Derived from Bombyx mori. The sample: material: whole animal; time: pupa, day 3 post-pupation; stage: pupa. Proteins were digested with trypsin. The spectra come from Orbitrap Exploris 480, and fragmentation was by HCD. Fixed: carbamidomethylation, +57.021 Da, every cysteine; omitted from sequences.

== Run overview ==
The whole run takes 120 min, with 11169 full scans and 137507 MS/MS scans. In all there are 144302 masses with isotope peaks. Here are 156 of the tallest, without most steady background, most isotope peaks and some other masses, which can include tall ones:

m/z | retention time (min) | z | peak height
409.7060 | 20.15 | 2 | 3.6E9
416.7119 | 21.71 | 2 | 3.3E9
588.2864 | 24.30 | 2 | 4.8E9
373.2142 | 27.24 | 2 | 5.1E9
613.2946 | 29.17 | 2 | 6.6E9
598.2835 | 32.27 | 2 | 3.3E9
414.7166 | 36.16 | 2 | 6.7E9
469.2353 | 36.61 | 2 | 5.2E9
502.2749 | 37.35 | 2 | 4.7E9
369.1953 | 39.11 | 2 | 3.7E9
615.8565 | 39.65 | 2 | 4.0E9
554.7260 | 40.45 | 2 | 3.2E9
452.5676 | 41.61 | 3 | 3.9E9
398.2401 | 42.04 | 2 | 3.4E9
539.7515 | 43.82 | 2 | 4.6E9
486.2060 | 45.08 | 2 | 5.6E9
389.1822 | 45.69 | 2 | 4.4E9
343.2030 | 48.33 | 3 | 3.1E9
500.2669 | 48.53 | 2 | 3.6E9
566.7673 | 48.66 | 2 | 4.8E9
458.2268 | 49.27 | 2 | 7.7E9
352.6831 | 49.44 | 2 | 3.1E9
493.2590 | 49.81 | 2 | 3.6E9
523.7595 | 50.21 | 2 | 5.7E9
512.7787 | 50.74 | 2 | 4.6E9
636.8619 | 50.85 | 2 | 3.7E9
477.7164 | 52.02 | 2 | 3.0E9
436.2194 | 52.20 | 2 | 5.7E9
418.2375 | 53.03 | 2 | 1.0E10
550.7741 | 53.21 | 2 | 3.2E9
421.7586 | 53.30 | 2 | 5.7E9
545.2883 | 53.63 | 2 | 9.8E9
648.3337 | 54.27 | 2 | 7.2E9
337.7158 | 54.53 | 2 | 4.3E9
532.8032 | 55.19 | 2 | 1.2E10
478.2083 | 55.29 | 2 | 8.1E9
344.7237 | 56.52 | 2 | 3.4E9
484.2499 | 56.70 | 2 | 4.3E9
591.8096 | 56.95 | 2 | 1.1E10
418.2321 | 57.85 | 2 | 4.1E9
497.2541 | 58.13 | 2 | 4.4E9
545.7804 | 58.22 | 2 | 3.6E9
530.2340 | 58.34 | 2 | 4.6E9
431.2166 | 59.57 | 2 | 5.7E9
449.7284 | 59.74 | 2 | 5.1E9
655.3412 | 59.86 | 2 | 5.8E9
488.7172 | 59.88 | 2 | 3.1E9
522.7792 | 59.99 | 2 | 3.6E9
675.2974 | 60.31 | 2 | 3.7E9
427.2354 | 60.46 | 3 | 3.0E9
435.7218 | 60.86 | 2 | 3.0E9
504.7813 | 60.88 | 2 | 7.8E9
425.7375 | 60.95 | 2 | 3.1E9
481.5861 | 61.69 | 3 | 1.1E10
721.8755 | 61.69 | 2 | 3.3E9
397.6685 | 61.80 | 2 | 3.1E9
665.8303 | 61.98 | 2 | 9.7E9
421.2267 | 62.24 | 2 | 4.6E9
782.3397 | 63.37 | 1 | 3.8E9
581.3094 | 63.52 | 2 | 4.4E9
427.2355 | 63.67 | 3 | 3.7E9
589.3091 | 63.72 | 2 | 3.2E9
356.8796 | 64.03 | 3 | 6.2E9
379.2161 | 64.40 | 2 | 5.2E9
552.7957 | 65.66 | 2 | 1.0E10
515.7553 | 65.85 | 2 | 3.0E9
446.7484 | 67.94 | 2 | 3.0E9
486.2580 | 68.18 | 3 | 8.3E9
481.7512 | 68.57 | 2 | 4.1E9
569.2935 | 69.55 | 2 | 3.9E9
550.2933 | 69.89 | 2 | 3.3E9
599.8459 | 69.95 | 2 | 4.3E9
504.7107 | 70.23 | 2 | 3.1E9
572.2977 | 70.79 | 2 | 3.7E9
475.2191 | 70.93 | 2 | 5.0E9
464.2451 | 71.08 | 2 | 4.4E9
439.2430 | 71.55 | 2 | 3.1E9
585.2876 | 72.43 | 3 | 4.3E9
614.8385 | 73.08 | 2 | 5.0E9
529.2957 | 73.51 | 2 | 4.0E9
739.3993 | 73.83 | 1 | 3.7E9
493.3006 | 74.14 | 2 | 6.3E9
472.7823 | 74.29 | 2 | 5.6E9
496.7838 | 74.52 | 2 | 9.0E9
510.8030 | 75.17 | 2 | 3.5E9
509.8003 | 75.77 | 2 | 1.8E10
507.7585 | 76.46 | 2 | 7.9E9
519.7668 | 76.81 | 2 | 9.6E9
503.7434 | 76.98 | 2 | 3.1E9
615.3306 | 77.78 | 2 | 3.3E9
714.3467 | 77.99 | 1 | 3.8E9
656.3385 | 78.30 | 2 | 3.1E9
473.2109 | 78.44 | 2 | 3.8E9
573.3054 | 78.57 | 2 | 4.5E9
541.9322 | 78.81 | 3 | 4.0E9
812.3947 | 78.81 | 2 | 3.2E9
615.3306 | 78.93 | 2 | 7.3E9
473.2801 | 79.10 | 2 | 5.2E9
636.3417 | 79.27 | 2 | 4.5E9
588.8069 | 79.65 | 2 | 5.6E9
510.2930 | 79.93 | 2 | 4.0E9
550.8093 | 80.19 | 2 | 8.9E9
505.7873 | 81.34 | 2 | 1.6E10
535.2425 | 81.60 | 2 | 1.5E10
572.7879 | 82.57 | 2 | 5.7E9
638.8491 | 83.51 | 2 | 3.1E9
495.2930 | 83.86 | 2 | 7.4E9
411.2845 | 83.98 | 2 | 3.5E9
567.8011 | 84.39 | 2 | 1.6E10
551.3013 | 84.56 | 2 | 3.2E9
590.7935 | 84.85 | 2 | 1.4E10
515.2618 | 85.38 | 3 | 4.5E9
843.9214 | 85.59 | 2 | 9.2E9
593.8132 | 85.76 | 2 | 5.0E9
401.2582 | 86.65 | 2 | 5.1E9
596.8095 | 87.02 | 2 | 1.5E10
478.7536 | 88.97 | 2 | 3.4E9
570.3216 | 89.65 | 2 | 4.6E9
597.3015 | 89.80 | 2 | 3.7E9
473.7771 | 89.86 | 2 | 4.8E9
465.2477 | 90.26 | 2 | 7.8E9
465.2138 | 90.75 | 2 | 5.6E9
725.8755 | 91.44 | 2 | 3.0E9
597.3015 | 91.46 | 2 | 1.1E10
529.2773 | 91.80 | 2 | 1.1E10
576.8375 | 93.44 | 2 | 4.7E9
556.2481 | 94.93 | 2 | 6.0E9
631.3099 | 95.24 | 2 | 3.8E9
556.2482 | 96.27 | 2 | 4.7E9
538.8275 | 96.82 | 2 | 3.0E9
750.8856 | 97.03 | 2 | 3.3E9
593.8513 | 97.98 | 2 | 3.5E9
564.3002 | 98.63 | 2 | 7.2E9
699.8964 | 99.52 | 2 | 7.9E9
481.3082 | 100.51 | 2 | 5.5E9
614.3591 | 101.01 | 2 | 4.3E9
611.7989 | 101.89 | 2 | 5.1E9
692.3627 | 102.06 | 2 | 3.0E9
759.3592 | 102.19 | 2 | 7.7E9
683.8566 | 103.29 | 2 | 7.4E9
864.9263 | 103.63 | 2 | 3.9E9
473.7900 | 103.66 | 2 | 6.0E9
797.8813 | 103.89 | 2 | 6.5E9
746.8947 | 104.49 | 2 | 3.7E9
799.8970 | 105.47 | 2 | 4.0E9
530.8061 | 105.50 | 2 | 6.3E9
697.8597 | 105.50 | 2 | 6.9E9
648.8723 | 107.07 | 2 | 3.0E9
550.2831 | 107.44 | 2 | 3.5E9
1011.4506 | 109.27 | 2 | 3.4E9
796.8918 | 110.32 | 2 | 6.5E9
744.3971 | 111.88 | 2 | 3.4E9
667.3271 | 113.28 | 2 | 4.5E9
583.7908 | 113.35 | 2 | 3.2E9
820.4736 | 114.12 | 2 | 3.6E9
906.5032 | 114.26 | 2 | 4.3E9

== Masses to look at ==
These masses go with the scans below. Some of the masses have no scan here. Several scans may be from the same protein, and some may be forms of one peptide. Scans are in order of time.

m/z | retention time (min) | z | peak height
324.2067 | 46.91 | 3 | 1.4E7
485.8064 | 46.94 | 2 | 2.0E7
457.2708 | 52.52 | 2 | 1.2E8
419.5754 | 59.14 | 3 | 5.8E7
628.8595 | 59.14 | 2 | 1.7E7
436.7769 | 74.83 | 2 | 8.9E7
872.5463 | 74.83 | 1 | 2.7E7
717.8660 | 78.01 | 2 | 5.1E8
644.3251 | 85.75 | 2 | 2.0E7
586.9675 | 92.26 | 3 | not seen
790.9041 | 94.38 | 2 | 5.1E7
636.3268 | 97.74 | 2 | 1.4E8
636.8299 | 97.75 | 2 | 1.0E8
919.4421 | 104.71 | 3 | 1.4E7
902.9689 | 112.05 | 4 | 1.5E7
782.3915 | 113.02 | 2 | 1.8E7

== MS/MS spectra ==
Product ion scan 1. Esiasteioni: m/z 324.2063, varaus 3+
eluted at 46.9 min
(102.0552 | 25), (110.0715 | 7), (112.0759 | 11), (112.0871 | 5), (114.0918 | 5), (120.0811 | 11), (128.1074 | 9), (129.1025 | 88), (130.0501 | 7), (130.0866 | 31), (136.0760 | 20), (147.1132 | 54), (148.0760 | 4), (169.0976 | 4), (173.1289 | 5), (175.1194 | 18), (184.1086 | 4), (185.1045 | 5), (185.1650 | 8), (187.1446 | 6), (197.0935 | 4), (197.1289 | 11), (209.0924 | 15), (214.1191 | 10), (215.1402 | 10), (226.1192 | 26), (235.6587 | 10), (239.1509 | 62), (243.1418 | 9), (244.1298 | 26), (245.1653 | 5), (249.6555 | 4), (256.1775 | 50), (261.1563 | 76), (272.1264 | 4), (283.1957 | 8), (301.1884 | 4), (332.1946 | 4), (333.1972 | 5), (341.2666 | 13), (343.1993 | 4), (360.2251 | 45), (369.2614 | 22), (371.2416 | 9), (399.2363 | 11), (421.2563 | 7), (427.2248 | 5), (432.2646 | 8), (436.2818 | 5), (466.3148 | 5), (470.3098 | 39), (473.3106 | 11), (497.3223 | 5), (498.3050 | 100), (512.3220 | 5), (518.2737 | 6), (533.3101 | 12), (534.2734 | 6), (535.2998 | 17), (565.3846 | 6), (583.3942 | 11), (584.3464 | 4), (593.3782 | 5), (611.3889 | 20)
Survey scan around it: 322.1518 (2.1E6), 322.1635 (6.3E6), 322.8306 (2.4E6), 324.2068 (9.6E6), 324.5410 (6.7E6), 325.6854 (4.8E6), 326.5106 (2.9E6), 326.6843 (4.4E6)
Candidates:
#1 VRLEIVNK (0.99)
From: Zinc-containing alcohol dehydrogenase (732960, Q1HPY0)
Matched peaks:
  498.3050 b_4
  129.1025 y_1-H2O
  261.1563 y_2
  239.1509 b_2-NH3
  147.1132 y_1
  256.1775 b_2
  360.2251 y_3
  470.3098 a_4
  130.0866 y_1-NH3
  244.1298 y_2-NH3
  102.0552 immonium E
  369.2614 b_3
  611.3889 b_5
  341.2666 a_3
  473.3106 y_4
  120.0811 b_2-NH3++
  399.2363 int RLE
  583.3942 a_5
  214.1191 int VN
  512.3220 int RLEI
  593.3782 b_5-H2O
  112.0871 immonium R-NH3
  249.6555 b_4++
  343.1993 y_3-NH3
  584.3464 y_5-H2O

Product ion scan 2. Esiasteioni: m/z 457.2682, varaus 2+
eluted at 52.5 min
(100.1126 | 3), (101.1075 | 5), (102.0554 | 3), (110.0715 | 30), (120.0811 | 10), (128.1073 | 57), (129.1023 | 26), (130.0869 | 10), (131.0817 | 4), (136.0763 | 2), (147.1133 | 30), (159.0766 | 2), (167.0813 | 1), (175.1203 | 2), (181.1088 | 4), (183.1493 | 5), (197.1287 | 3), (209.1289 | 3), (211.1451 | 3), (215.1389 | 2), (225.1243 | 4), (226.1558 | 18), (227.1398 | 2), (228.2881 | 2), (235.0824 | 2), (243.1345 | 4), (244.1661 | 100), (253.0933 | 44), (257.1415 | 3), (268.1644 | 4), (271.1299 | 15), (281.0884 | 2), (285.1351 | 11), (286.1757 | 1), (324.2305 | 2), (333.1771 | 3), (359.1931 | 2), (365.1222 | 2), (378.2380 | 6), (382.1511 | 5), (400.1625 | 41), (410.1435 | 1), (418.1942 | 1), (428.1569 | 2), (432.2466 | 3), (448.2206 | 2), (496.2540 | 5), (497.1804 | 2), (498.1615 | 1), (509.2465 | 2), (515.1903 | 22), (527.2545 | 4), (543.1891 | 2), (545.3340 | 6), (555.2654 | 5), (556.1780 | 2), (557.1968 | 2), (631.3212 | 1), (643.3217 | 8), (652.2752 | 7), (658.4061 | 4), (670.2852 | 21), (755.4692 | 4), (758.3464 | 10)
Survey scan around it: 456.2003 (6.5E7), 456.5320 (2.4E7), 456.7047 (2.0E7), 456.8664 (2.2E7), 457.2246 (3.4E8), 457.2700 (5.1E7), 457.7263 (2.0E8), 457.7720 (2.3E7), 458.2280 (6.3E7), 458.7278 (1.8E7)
Candidates:
#1 ASPLLVGEK (0.75)
From: Zinc-containing alcohol dehydrogenase (732960, Q1HPY0), if the peptide is right
Matched peaks:
  147.1133 y_1
  129.1023 y_1-H2O
  130.0869 y_1-NH3
  545.3340 y_5
  378.2380 y_7++
  101.1075 immonium K
  131.0817 a_2
  755.4692 y_7
  432.2466 y_4
  102.0554 immonium E
  333.1771 y_3
  159.0766 b_2

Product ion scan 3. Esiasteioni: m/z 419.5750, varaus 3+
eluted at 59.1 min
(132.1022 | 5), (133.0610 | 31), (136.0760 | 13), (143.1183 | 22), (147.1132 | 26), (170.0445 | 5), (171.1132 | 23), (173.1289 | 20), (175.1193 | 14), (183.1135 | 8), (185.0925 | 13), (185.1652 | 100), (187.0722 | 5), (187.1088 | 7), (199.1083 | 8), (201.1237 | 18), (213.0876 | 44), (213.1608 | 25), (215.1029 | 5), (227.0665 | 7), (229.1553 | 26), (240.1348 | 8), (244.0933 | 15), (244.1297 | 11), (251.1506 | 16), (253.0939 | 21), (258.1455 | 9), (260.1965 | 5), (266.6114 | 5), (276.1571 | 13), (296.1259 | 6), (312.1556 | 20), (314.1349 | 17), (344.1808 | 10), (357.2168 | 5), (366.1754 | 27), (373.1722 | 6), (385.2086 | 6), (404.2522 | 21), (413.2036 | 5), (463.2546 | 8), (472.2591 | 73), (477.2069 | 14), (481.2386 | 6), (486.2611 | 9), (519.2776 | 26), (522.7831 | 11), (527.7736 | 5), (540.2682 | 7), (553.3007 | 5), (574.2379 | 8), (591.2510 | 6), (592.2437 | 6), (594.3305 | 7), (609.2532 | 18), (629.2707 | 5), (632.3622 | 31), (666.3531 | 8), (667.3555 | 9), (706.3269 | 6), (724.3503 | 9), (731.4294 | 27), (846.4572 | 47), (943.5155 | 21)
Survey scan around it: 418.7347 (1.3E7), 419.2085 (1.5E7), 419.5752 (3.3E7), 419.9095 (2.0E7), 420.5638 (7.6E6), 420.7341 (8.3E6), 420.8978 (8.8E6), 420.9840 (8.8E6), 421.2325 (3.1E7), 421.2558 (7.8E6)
Candidates:
#1 LVTPDVLDKEK (0.99)
From: Zinc-containing alcohol dehydrogenase (732960, Q1HPY0)
Matched peaks:
  185.1652 a_2
  472.2591 y_8++
  846.4572 y_7
  213.0876 int PD
  632.3622 y_5
  731.4294 y_6
  147.1132 y_1
  519.2776 y_4
  213.1608 b_2
  171.1132 int TP-CO
  943.5155 y_8
  404.2522 y_3
  173.1289 int VT-CO
  312.1556 int PDV
  201.1237 int VT
  314.1349 int TPD
  185.0925 int PD-CO
  276.1571 y_2
  244.1297 int DK
  522.7831 y_9++
  258.1455 y_2-H2O
  199.1083 int TP
  463.2546 y_8-H2O++
  183.1135 int VT-H2O
  540.2682 int PDVLD
  187.1088 int DV-CO
  296.1259 int TPD-H2O
  373.1722 int DKE
  413.2036 int VTPD
  215.1029 int DV
  357.2168 y_6-H2O++

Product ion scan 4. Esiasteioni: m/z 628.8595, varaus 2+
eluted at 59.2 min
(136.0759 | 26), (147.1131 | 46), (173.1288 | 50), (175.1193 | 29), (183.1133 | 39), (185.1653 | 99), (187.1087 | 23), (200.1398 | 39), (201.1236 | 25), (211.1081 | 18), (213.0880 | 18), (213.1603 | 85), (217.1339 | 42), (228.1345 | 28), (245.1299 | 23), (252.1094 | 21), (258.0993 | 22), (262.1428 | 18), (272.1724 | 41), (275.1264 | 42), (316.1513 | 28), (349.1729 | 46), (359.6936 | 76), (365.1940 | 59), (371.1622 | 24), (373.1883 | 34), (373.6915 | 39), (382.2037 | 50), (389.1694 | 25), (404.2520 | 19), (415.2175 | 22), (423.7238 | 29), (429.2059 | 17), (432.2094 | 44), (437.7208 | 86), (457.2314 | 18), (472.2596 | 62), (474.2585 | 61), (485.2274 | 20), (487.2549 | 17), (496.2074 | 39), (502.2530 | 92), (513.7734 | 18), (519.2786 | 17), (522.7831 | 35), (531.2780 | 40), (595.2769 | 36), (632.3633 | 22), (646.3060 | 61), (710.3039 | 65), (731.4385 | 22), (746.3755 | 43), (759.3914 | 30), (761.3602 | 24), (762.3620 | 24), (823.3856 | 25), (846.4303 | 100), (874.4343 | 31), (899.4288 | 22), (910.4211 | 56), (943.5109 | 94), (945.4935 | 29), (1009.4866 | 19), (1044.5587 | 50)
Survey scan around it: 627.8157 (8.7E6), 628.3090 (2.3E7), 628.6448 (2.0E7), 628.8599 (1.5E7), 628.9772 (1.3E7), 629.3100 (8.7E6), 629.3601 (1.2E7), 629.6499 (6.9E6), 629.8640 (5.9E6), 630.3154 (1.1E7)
The same neutral mass as scan 3, at another charge and at about the same time. Shared peaks include scan 3's y_1, y_3, y_4, y_5, y_6, y_8, y_8++ and y_9++.
Candidates:
#1 LVTPDVLDKEK (0.99)
From: Zinc-containing alcohol dehydrogenase (732960, Q1HPY0)
Matched peaks:
  185.1653 a_2
  943.5109 y_8
  502.2530 y_4-NH3
  213.1603 b_2
  472.2596 y_8++
  1044.5587 y_9
  147.1131 y_1
  522.7831 y_9++
  415.2175 y_7-NH3++
  632.3633 y_5
  731.4385 y_6
  404.2520 y_3
  513.7734 y_9-H2O++
  519.2786 y_4
Looks chimeric with: LNHHPFQVSIDVM[Oxidation]SDK [z=3] - b_2 228.1345, y_2 262.1428, y_3 349.1729, b_3 365.1940, y_4 496.2074, y_5 595.2769, y_6 710.3039, b_6 746.3755, y_7 823.3856, b_7 874.4343, y_8 910.4211, y_9 1009.4866

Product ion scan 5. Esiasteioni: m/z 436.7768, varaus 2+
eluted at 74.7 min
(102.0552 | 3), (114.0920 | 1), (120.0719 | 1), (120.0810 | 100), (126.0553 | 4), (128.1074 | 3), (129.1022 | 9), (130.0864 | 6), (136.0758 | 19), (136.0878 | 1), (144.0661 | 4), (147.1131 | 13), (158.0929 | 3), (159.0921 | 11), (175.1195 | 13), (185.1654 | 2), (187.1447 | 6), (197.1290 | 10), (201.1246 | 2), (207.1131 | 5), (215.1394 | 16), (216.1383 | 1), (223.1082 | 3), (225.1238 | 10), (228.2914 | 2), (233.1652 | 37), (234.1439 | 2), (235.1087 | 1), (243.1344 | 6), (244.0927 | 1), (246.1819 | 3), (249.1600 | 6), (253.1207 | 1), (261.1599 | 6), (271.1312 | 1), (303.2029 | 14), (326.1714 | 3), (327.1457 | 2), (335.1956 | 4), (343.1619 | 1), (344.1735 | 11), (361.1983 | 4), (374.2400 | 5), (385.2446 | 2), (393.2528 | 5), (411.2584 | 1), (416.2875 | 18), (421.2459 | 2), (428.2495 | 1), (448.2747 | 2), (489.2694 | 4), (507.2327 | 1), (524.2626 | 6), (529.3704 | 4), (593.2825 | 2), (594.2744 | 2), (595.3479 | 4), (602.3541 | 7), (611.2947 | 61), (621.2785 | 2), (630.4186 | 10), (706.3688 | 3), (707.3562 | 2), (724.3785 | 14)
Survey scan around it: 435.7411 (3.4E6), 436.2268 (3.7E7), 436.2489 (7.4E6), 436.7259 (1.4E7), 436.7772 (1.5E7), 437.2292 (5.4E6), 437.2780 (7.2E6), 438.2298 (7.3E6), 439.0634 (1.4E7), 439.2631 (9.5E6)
Candidates:
#1 ELTIIGVK (0.99)
From: Zinc-containing alcohol dehydrogenase (732960, Q1HPY0)
Matched peaks:
  416.2875 y_4
  215.1394 a_2
  303.2029 y_3
  147.1131 y_1
  630.4186 y_6
  225.1238 b_2-H2O
  129.1022 y_1-H2O
  243.1344 b_2
  130.0864 y_1-NH3
  529.3704 y_5
  326.1714 b_3-H2O
  102.0552 a_1
  246.1819 y_2
  385.2446 int TIIG

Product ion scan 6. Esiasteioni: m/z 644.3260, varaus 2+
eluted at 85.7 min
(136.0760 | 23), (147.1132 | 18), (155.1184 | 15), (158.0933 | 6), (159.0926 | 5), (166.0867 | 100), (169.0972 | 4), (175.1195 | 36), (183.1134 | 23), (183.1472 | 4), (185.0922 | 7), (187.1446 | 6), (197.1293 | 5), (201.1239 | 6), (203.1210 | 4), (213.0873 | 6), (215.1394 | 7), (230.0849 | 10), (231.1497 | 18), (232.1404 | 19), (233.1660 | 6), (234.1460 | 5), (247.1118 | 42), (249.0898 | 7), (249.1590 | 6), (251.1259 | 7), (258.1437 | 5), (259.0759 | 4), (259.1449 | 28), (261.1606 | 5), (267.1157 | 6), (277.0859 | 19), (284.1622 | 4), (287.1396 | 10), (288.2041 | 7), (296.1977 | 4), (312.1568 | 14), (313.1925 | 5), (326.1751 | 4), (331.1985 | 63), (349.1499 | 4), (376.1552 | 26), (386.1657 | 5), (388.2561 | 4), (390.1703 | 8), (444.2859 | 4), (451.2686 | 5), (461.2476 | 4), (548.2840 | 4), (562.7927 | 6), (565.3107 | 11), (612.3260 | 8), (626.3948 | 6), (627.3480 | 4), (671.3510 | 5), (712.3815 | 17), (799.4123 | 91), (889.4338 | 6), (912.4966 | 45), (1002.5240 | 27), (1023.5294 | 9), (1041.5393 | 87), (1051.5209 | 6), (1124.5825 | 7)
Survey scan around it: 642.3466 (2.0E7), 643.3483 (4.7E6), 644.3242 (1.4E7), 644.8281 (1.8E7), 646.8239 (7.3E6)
Candidates:
#1 VM[Oxidation]EISFNYLR (0.99)
From: Zinc-containing alcohol dehydrogenase (732960, Q1HPY0)
Matched peaks:
  799.4123 y_6
  1041.5393 y_8
  912.4966 y_7
  247.1118 b_2
  175.1195 y_1
  376.1552 b_3
  183.1134 b_2-CH4SO
  136.0760 immonium Y
  277.0859 int M[Oxidation]E
  712.3815 y_5
  312.1568 b_3-CH4SO
  565.3107 y_4
  1023.5294 y_8-H2O
  390.1703 int M[Oxidation]EI
  612.3260 precursor-CH4SO++
  288.2041 y_2
  249.0898 int M[Oxidation]E-CO
  1124.5825 y_9-CH4SO
  158.0933 y_1-NH3
  201.1239 int IS
  451.2686 y_3
  259.0759 int M[Oxidation]E-H2O
  548.2840 y_4-NH3
  349.1499 int SFN

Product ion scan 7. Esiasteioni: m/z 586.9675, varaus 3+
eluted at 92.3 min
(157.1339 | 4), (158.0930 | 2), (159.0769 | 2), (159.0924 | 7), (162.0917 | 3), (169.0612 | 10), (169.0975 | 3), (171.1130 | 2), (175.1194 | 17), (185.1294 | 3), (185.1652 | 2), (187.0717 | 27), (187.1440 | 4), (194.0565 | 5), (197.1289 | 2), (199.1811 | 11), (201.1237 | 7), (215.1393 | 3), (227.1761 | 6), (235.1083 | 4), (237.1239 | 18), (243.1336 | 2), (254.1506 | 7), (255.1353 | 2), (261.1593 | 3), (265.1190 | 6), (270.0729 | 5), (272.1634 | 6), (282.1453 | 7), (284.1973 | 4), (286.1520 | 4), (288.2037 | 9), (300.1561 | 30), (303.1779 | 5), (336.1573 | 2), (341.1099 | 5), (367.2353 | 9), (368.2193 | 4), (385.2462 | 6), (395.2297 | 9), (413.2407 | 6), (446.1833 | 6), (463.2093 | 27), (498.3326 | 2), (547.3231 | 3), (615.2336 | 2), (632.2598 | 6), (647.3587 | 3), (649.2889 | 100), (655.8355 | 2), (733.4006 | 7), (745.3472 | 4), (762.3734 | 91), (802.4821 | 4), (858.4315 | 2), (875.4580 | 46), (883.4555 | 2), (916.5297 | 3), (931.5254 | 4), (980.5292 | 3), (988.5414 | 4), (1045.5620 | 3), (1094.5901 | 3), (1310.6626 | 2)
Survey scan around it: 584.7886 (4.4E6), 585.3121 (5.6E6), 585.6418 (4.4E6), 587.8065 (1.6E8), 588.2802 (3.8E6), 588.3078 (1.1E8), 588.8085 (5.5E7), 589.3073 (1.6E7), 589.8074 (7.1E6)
Candidates:
#1 TYALSEYESALKDLR (0.90)
From: Zinc-containing alcohol dehydrogenase (732960, Q1HPY0)
Matched peaks:
  237.1239 a_2
  175.1194 y_1
  288.2037 y_2
  265.1190 b_2
  802.4821 y_7
  931.5254 y_8
  1094.5901 y_9
  158.0930 y_1-NH3
  336.1573 b_3
  655.8355 y_11++
  1310.6626 y_11

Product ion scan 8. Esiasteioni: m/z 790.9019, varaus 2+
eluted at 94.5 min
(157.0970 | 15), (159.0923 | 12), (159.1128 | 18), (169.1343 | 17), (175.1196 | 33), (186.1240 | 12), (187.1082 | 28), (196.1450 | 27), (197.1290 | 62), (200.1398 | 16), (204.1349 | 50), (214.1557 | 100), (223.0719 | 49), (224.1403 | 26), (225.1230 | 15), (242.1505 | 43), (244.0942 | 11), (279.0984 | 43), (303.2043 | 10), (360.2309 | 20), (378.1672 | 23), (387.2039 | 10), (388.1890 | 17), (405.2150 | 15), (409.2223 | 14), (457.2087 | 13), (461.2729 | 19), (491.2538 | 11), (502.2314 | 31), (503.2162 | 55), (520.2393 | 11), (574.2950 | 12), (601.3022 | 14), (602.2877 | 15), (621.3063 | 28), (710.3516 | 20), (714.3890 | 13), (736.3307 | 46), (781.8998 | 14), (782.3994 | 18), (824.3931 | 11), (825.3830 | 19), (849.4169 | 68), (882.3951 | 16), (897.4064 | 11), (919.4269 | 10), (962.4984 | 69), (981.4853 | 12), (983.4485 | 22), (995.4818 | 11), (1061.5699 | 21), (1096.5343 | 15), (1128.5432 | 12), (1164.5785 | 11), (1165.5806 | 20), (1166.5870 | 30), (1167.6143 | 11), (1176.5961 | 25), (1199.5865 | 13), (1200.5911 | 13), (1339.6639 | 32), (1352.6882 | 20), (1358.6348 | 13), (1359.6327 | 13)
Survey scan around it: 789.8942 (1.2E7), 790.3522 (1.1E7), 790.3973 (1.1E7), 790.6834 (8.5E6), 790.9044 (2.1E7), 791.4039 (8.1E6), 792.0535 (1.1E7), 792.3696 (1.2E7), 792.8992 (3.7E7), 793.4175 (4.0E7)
Candidates:
#1 QLYDVIIDCTGVGK (0.99)
From: Zinc-containing alcohol dehydrogenase (732960, Q1HPY0)
Matched peaks:
  214.1557 a_2
  962.4984 y_9
  849.4169 y_8
  503.2162 b_4-NH3
  204.1349 y_2
  736.3307 y_7
  279.0984 int YD
  242.1505 b_2
  1339.6639 y_12
  502.2314 b_4-H2O
  621.3063 y_6
  187.1082 y_2-NH3
  224.1403 b_2-H2O
  1176.5961 y_11
  378.1672 int YDV
  1061.5699 y_10
  461.2729 y_5
  782.3994 precursor-NH3++
  388.1890 b_3-NH3
  157.0970 int GV
  405.2150 b_3
  225.1230 b_2-NH3
  602.2877 b_5-NH3
  781.8998 precursor-H2O++
  601.3022 b_5-H2O
  714.3890 b_6-H2O
  186.1240 y_2-H2O
  491.2538 int LYDV
  520.2393 b_4
  387.2039 b_3-H2O
  303.2043 y_3

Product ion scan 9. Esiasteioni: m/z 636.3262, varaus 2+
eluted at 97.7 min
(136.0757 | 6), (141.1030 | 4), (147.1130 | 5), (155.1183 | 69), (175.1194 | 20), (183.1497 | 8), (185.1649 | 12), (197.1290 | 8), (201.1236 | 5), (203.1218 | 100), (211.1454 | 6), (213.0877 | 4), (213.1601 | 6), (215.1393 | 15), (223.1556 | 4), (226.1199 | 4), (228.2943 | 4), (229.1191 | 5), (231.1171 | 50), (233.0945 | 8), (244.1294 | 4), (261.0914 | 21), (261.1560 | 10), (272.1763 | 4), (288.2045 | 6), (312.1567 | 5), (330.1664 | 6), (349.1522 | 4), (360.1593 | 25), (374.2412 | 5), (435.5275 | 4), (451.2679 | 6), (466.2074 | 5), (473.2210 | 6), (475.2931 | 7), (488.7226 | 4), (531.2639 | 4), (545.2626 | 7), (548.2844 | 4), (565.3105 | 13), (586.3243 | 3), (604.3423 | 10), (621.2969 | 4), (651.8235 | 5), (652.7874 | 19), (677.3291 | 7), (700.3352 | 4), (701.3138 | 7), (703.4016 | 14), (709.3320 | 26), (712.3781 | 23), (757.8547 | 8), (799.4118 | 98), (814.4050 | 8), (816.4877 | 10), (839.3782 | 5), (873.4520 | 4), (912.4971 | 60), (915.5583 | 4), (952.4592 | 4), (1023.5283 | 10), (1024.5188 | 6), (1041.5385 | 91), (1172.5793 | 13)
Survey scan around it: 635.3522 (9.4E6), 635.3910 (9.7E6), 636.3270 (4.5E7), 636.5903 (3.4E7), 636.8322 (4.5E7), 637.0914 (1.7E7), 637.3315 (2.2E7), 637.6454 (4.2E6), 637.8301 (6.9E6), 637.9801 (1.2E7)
Against scan 6, this peptide measures about 16.00 Da lighter. Shared peaks include scan 6's y_1, y_2, y_3, y_4, y_5, y_6, y_7 and y_8. Shifted by that mass: that scan's b_2 to 231.1171, b_3 to 360.1593.
Candidates:
#1 VMEISFNYLR (0.99)
From: Zinc-containing alcohol dehydrogenase (732960, Q1HPY0)
Matched peaks:
  203.1218 a_2
  799.4118 y_6
  1041.5385 y_8
  912.4971 y_7
  231.1171 b_2
  360.1593 b_3
  712.3781 y_5
  261.0914 int ME
  175.1194 y_1
  565.3105 y_4
  1172.5793 y_9
  1023.5283 y_8-H2O
  233.0945 int ME-CO
  330.1664 int EIS
  136.0757 immonium Y
  451.2679 y_3
  1024.5188 y_8-NH3
  288.2045 y_2
  201.1236 int IS
  312.1567 int EIS-H2O
  548.2844 y_4-NH3
  349.1522 int SFN
Looks chimeric with: IPSGHEM[Oxidation]ALHVNDPLVIVETLNK [z=4] - y_1 147.1130, b_2 211.1454, y_2 261.1560, y_3 374.2412, b_6 621.2969, y_6 703.4016, y_7 816.4877, b_8 839.3782, y_8 915.5583, b_9 952.4592

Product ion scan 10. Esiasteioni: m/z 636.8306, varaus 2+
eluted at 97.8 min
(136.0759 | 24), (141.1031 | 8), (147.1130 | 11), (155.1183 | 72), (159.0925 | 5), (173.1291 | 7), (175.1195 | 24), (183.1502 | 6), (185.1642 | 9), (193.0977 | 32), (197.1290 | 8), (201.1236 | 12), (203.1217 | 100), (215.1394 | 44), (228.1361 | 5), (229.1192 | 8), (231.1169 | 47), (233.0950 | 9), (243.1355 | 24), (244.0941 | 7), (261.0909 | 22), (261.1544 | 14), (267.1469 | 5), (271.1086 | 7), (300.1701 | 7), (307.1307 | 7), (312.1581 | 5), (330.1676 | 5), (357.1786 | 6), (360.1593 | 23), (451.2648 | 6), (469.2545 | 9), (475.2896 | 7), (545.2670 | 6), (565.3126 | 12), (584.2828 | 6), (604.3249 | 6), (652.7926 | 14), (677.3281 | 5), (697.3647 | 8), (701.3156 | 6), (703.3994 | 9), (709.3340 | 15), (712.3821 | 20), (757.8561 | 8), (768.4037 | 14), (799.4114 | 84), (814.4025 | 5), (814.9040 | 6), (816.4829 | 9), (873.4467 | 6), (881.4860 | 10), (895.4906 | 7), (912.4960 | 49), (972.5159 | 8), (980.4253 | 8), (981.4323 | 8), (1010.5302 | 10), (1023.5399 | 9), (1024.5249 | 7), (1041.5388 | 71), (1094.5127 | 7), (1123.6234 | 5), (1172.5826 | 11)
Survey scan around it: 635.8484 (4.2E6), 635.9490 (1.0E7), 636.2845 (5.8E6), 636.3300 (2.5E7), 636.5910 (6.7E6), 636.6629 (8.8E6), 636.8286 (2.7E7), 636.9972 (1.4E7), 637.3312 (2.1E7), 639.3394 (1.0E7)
Candidates:
#1 VMEISFNYLR picked at isotope +1 (0.99)
From: Zinc-containing alcohol dehydrogenase (732960, Q1HPY0)
Matched peaks:
  203.1217 a_2
  799.4114 y_6
  1041.5388 y_8
  912.4960 y_7
  231.1169 b_2
  215.1394 int EI-CO
  136.0759 immonium Y
  175.1195 y_1
  243.1355 int EI
  360.1593 b_3
  261.0909 int ME
  712.3821 y_5
  565.3126 y_4
  201.1236 int IS
  1172.5826 y_9
  233.0950 int ME-CO
  173.1291 int IS-CO
  451.2648 y_3
  330.1676 int EIS
  312.1581 int EIS-H2O

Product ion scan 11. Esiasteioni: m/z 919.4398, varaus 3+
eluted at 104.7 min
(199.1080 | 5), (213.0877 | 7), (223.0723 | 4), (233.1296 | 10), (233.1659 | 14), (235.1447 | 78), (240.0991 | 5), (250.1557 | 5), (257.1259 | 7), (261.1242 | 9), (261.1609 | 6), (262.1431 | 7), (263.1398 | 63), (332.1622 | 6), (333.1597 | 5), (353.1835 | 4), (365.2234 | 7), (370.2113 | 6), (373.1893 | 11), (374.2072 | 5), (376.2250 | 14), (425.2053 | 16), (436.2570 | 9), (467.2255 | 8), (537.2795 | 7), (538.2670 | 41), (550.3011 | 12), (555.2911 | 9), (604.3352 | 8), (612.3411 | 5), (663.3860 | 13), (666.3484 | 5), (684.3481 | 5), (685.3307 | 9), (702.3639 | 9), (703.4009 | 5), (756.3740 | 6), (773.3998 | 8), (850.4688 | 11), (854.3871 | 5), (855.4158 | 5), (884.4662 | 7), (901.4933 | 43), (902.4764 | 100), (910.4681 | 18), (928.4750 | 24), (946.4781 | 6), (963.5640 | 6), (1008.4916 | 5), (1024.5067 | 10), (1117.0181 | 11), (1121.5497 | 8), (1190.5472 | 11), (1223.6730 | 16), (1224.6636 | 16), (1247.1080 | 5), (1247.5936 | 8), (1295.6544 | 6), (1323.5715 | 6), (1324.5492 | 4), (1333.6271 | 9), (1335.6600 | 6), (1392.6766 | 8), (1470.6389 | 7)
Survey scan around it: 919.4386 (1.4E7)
Candidates:
#1 YVLFGCCPPTHQASINPFQIYDK picked at isotope +1 (0.99)
From: Zinc-containing alcohol dehydrogenase (732960, Q1HPY0)
Matched peaks:
  235.1447 a_2
  263.1398 b_2
  928.4750 y_16++
  910.4681 y_7
  425.2053 y_3
  376.2250 b_3
  1190.5472 y_20++
  373.1893 int PFQ
  1117.0181 y_19++
  1024.5067 y_8
  1247.5936 b_21++
  262.1431 y_2
  1008.4916 y_17++
  666.3484 y_5

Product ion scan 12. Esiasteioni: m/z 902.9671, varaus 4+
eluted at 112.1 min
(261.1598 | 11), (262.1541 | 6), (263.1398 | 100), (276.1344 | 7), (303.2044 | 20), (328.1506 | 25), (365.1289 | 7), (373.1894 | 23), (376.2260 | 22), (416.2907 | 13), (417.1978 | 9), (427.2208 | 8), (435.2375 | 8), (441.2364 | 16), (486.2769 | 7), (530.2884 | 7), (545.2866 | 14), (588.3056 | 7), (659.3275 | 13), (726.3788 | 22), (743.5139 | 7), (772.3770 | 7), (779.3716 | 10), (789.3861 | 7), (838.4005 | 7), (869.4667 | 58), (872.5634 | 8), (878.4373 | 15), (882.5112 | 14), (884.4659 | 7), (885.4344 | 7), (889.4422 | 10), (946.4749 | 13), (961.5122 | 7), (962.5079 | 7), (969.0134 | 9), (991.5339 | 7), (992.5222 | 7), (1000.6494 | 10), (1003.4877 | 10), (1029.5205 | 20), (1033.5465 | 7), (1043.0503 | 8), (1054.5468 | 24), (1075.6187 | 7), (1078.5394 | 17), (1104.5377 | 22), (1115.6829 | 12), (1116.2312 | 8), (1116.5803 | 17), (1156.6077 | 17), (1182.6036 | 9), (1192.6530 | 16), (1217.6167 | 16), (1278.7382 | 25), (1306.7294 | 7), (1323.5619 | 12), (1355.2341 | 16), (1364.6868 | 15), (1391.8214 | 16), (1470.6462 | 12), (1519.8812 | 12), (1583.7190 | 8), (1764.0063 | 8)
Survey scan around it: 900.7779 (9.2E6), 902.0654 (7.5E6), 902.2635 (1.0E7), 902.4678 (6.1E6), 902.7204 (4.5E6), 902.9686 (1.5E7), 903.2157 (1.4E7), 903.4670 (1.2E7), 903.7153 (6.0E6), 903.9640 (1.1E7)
Candidates:
#1 YVLFGCCPPTHQASINPFQIYDKELTIIGVK (0.90)
From: Zinc-containing alcohol dehydrogenase (732960, Q1HPY0)
Matched peaks:
  263.1398 b_2
  1278.7382 y_11
  373.1894 int PFQ
  376.2260 b_3
  303.2044 y_3
  1029.5205 y_27+++
  1078.5394 y_28+++
  1355.2341 y_24++
  1391.8214 y_12
  882.5112 y_15++
  416.2907 y_4
  1115.6829 y_10
  1519.8812 y_13
  1000.6494 y_9
  872.5634 y_8
  1116.2312 y_29+++
  1764.0063 y_15
  365.1289 int FGC
  743.5139 y_7
  486.2769 int PFQI
  1306.7294 y_23++

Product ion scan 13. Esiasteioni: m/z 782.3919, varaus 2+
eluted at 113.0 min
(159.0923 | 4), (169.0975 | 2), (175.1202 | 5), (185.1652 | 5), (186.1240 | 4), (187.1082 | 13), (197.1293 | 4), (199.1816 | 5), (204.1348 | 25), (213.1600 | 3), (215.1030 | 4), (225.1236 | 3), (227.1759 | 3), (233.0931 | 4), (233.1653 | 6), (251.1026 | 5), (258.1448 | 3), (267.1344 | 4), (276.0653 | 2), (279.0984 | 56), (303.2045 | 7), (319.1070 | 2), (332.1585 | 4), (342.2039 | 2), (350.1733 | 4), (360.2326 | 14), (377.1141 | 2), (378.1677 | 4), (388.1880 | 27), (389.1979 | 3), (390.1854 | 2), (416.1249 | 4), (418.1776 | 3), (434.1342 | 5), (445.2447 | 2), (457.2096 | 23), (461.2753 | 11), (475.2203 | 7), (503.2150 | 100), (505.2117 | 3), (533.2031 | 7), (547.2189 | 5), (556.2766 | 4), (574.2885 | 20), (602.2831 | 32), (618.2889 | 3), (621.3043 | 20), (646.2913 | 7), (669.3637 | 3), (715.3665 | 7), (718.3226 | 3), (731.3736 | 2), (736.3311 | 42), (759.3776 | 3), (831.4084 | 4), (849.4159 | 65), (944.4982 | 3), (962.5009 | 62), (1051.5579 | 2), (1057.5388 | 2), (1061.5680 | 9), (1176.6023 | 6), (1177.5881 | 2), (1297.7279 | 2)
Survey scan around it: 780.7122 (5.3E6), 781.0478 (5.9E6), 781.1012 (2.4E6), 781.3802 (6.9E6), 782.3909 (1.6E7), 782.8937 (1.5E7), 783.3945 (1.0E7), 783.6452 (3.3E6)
Relative to scan 8, this peptide measures about 17.02 Da lighter. The peaks in common include scan 8's y_3, y_5, y_6, y_7, y_8, y_9, y_10 and y_11. Moved by the same mass: scan 8's b_2 to 225.1236, b_3 to 388.1880, b_4 to 503.2150.
Candidates:
#1 [Gln->pyro-Glu]-QLYDVIIDCTGVGK (0.99)
From: Zinc-containing alcohol dehydrogenase (732960, Q1HPY0)
Matched peaks:
  503.2150 b_4
  849.4159 y_8
  962.5009 y_9
  279.0984 int YD
  736.3311 y_7
  602.2831 b_5
  388.1880 b_3
  204.1348 y_2
  621.3043 y_6
  574.2885 a_5
  187.1082 y_2-NH3
  461.2753 y_5
  1061.5680 y_10
  475.2203 a_4
  715.3665 b_6
  303.2045 y_3
  1176.6023 y_11
  251.1026 int YD-CO
  434.1342 int DCTG
  185.1652 int VI-CO
  199.1816 int II-CO
  197.1293 a_2
  186.1240 y_2-H2O
  378.1677 int YDV
  215.1030 int DV
  831.4084 y_8-H2O
  944.4982 y_9-H2O
  258.1448 int TGV
  225.1236 b_2
  418.1776 int CTGV
  227.1759 int II
  718.3226 y_7-H2O
  213.1600 int VI
  276.0653 int DC
  342.2039 int IID
  319.1070 int CTG
  377.1141 int DCT

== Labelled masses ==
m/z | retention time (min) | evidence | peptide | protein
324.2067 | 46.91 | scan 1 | VRLEIVNK | Zinc-containing alcohol dehydrogenase (Q1HPY0)
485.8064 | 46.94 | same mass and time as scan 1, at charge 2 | VRLEIVNK | Zinc-containing alcohol dehydrogenase (Q1HPY0)
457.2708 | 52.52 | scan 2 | ASPLLVGEK (uncertain) | Zinc-containing alcohol dehydrogenase (Q1HPY0), if the peptide is right
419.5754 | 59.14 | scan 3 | LVTPDVLDKEK | Zinc-containing alcohol dehydrogenase (Q1HPY0)
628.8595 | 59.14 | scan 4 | LVTPDVLDKEK | Zinc-containing alcohol dehydrogenase (Q1HPY0)
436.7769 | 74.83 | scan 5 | ELTIIGVK | Zinc-containing alcohol dehydrogenase (Q1HPY0)
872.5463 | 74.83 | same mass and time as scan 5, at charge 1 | ELTIIGVK | Zinc-containing alcohol dehydrogenase (Q1HPY0)
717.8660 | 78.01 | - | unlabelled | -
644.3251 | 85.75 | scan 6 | VM[Oxidation]EISFNYLR | Zinc-containing alcohol dehydrogenase (Q1HPY0)
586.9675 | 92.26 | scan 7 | TYALSEYESALKDLR | Zinc-containing alcohol dehydrogenase (Q1HPY0)
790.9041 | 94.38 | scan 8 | QLYDVIIDCTGVGK | Zinc-containing alcohol dehydrogenase (Q1HPY0)
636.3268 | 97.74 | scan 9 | VMEISFNYLR | Zinc-containing alcohol dehydrogenase (Q1HPY0)
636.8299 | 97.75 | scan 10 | VMEISFNYLR picked at isotope +1 | Zinc-containing alcohol dehydrogenase (Q1HPY0)
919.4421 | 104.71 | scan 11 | YVLFGCCPPTHQASINPFQIYDK picked at isotope +1 | Zinc-containing alcohol dehydrogenase (Q1HPY0)
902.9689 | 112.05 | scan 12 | YVLFGCCPPTHQASINPFQIYDKELTIIGVK | Zinc-containing alcohol dehydrogenase (Q1HPY0)
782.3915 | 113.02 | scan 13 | [Gln->pyro-Glu]-QLYDVIIDCTGVGK | Zinc-containing alcohol dehydrogenase (Q1HPY0)

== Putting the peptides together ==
- Scans 1, 3, 4, 5, 6, 7, 8, 9, 10, 11, 12 and 13: 8 peptides of Zinc-containing alcohol dehydrogenase (732960, Q1HPY0). These scans cover residues 203-210, 217-251, 256-286 and 316-330 of its 342 residues. Scan 2 may belong here too.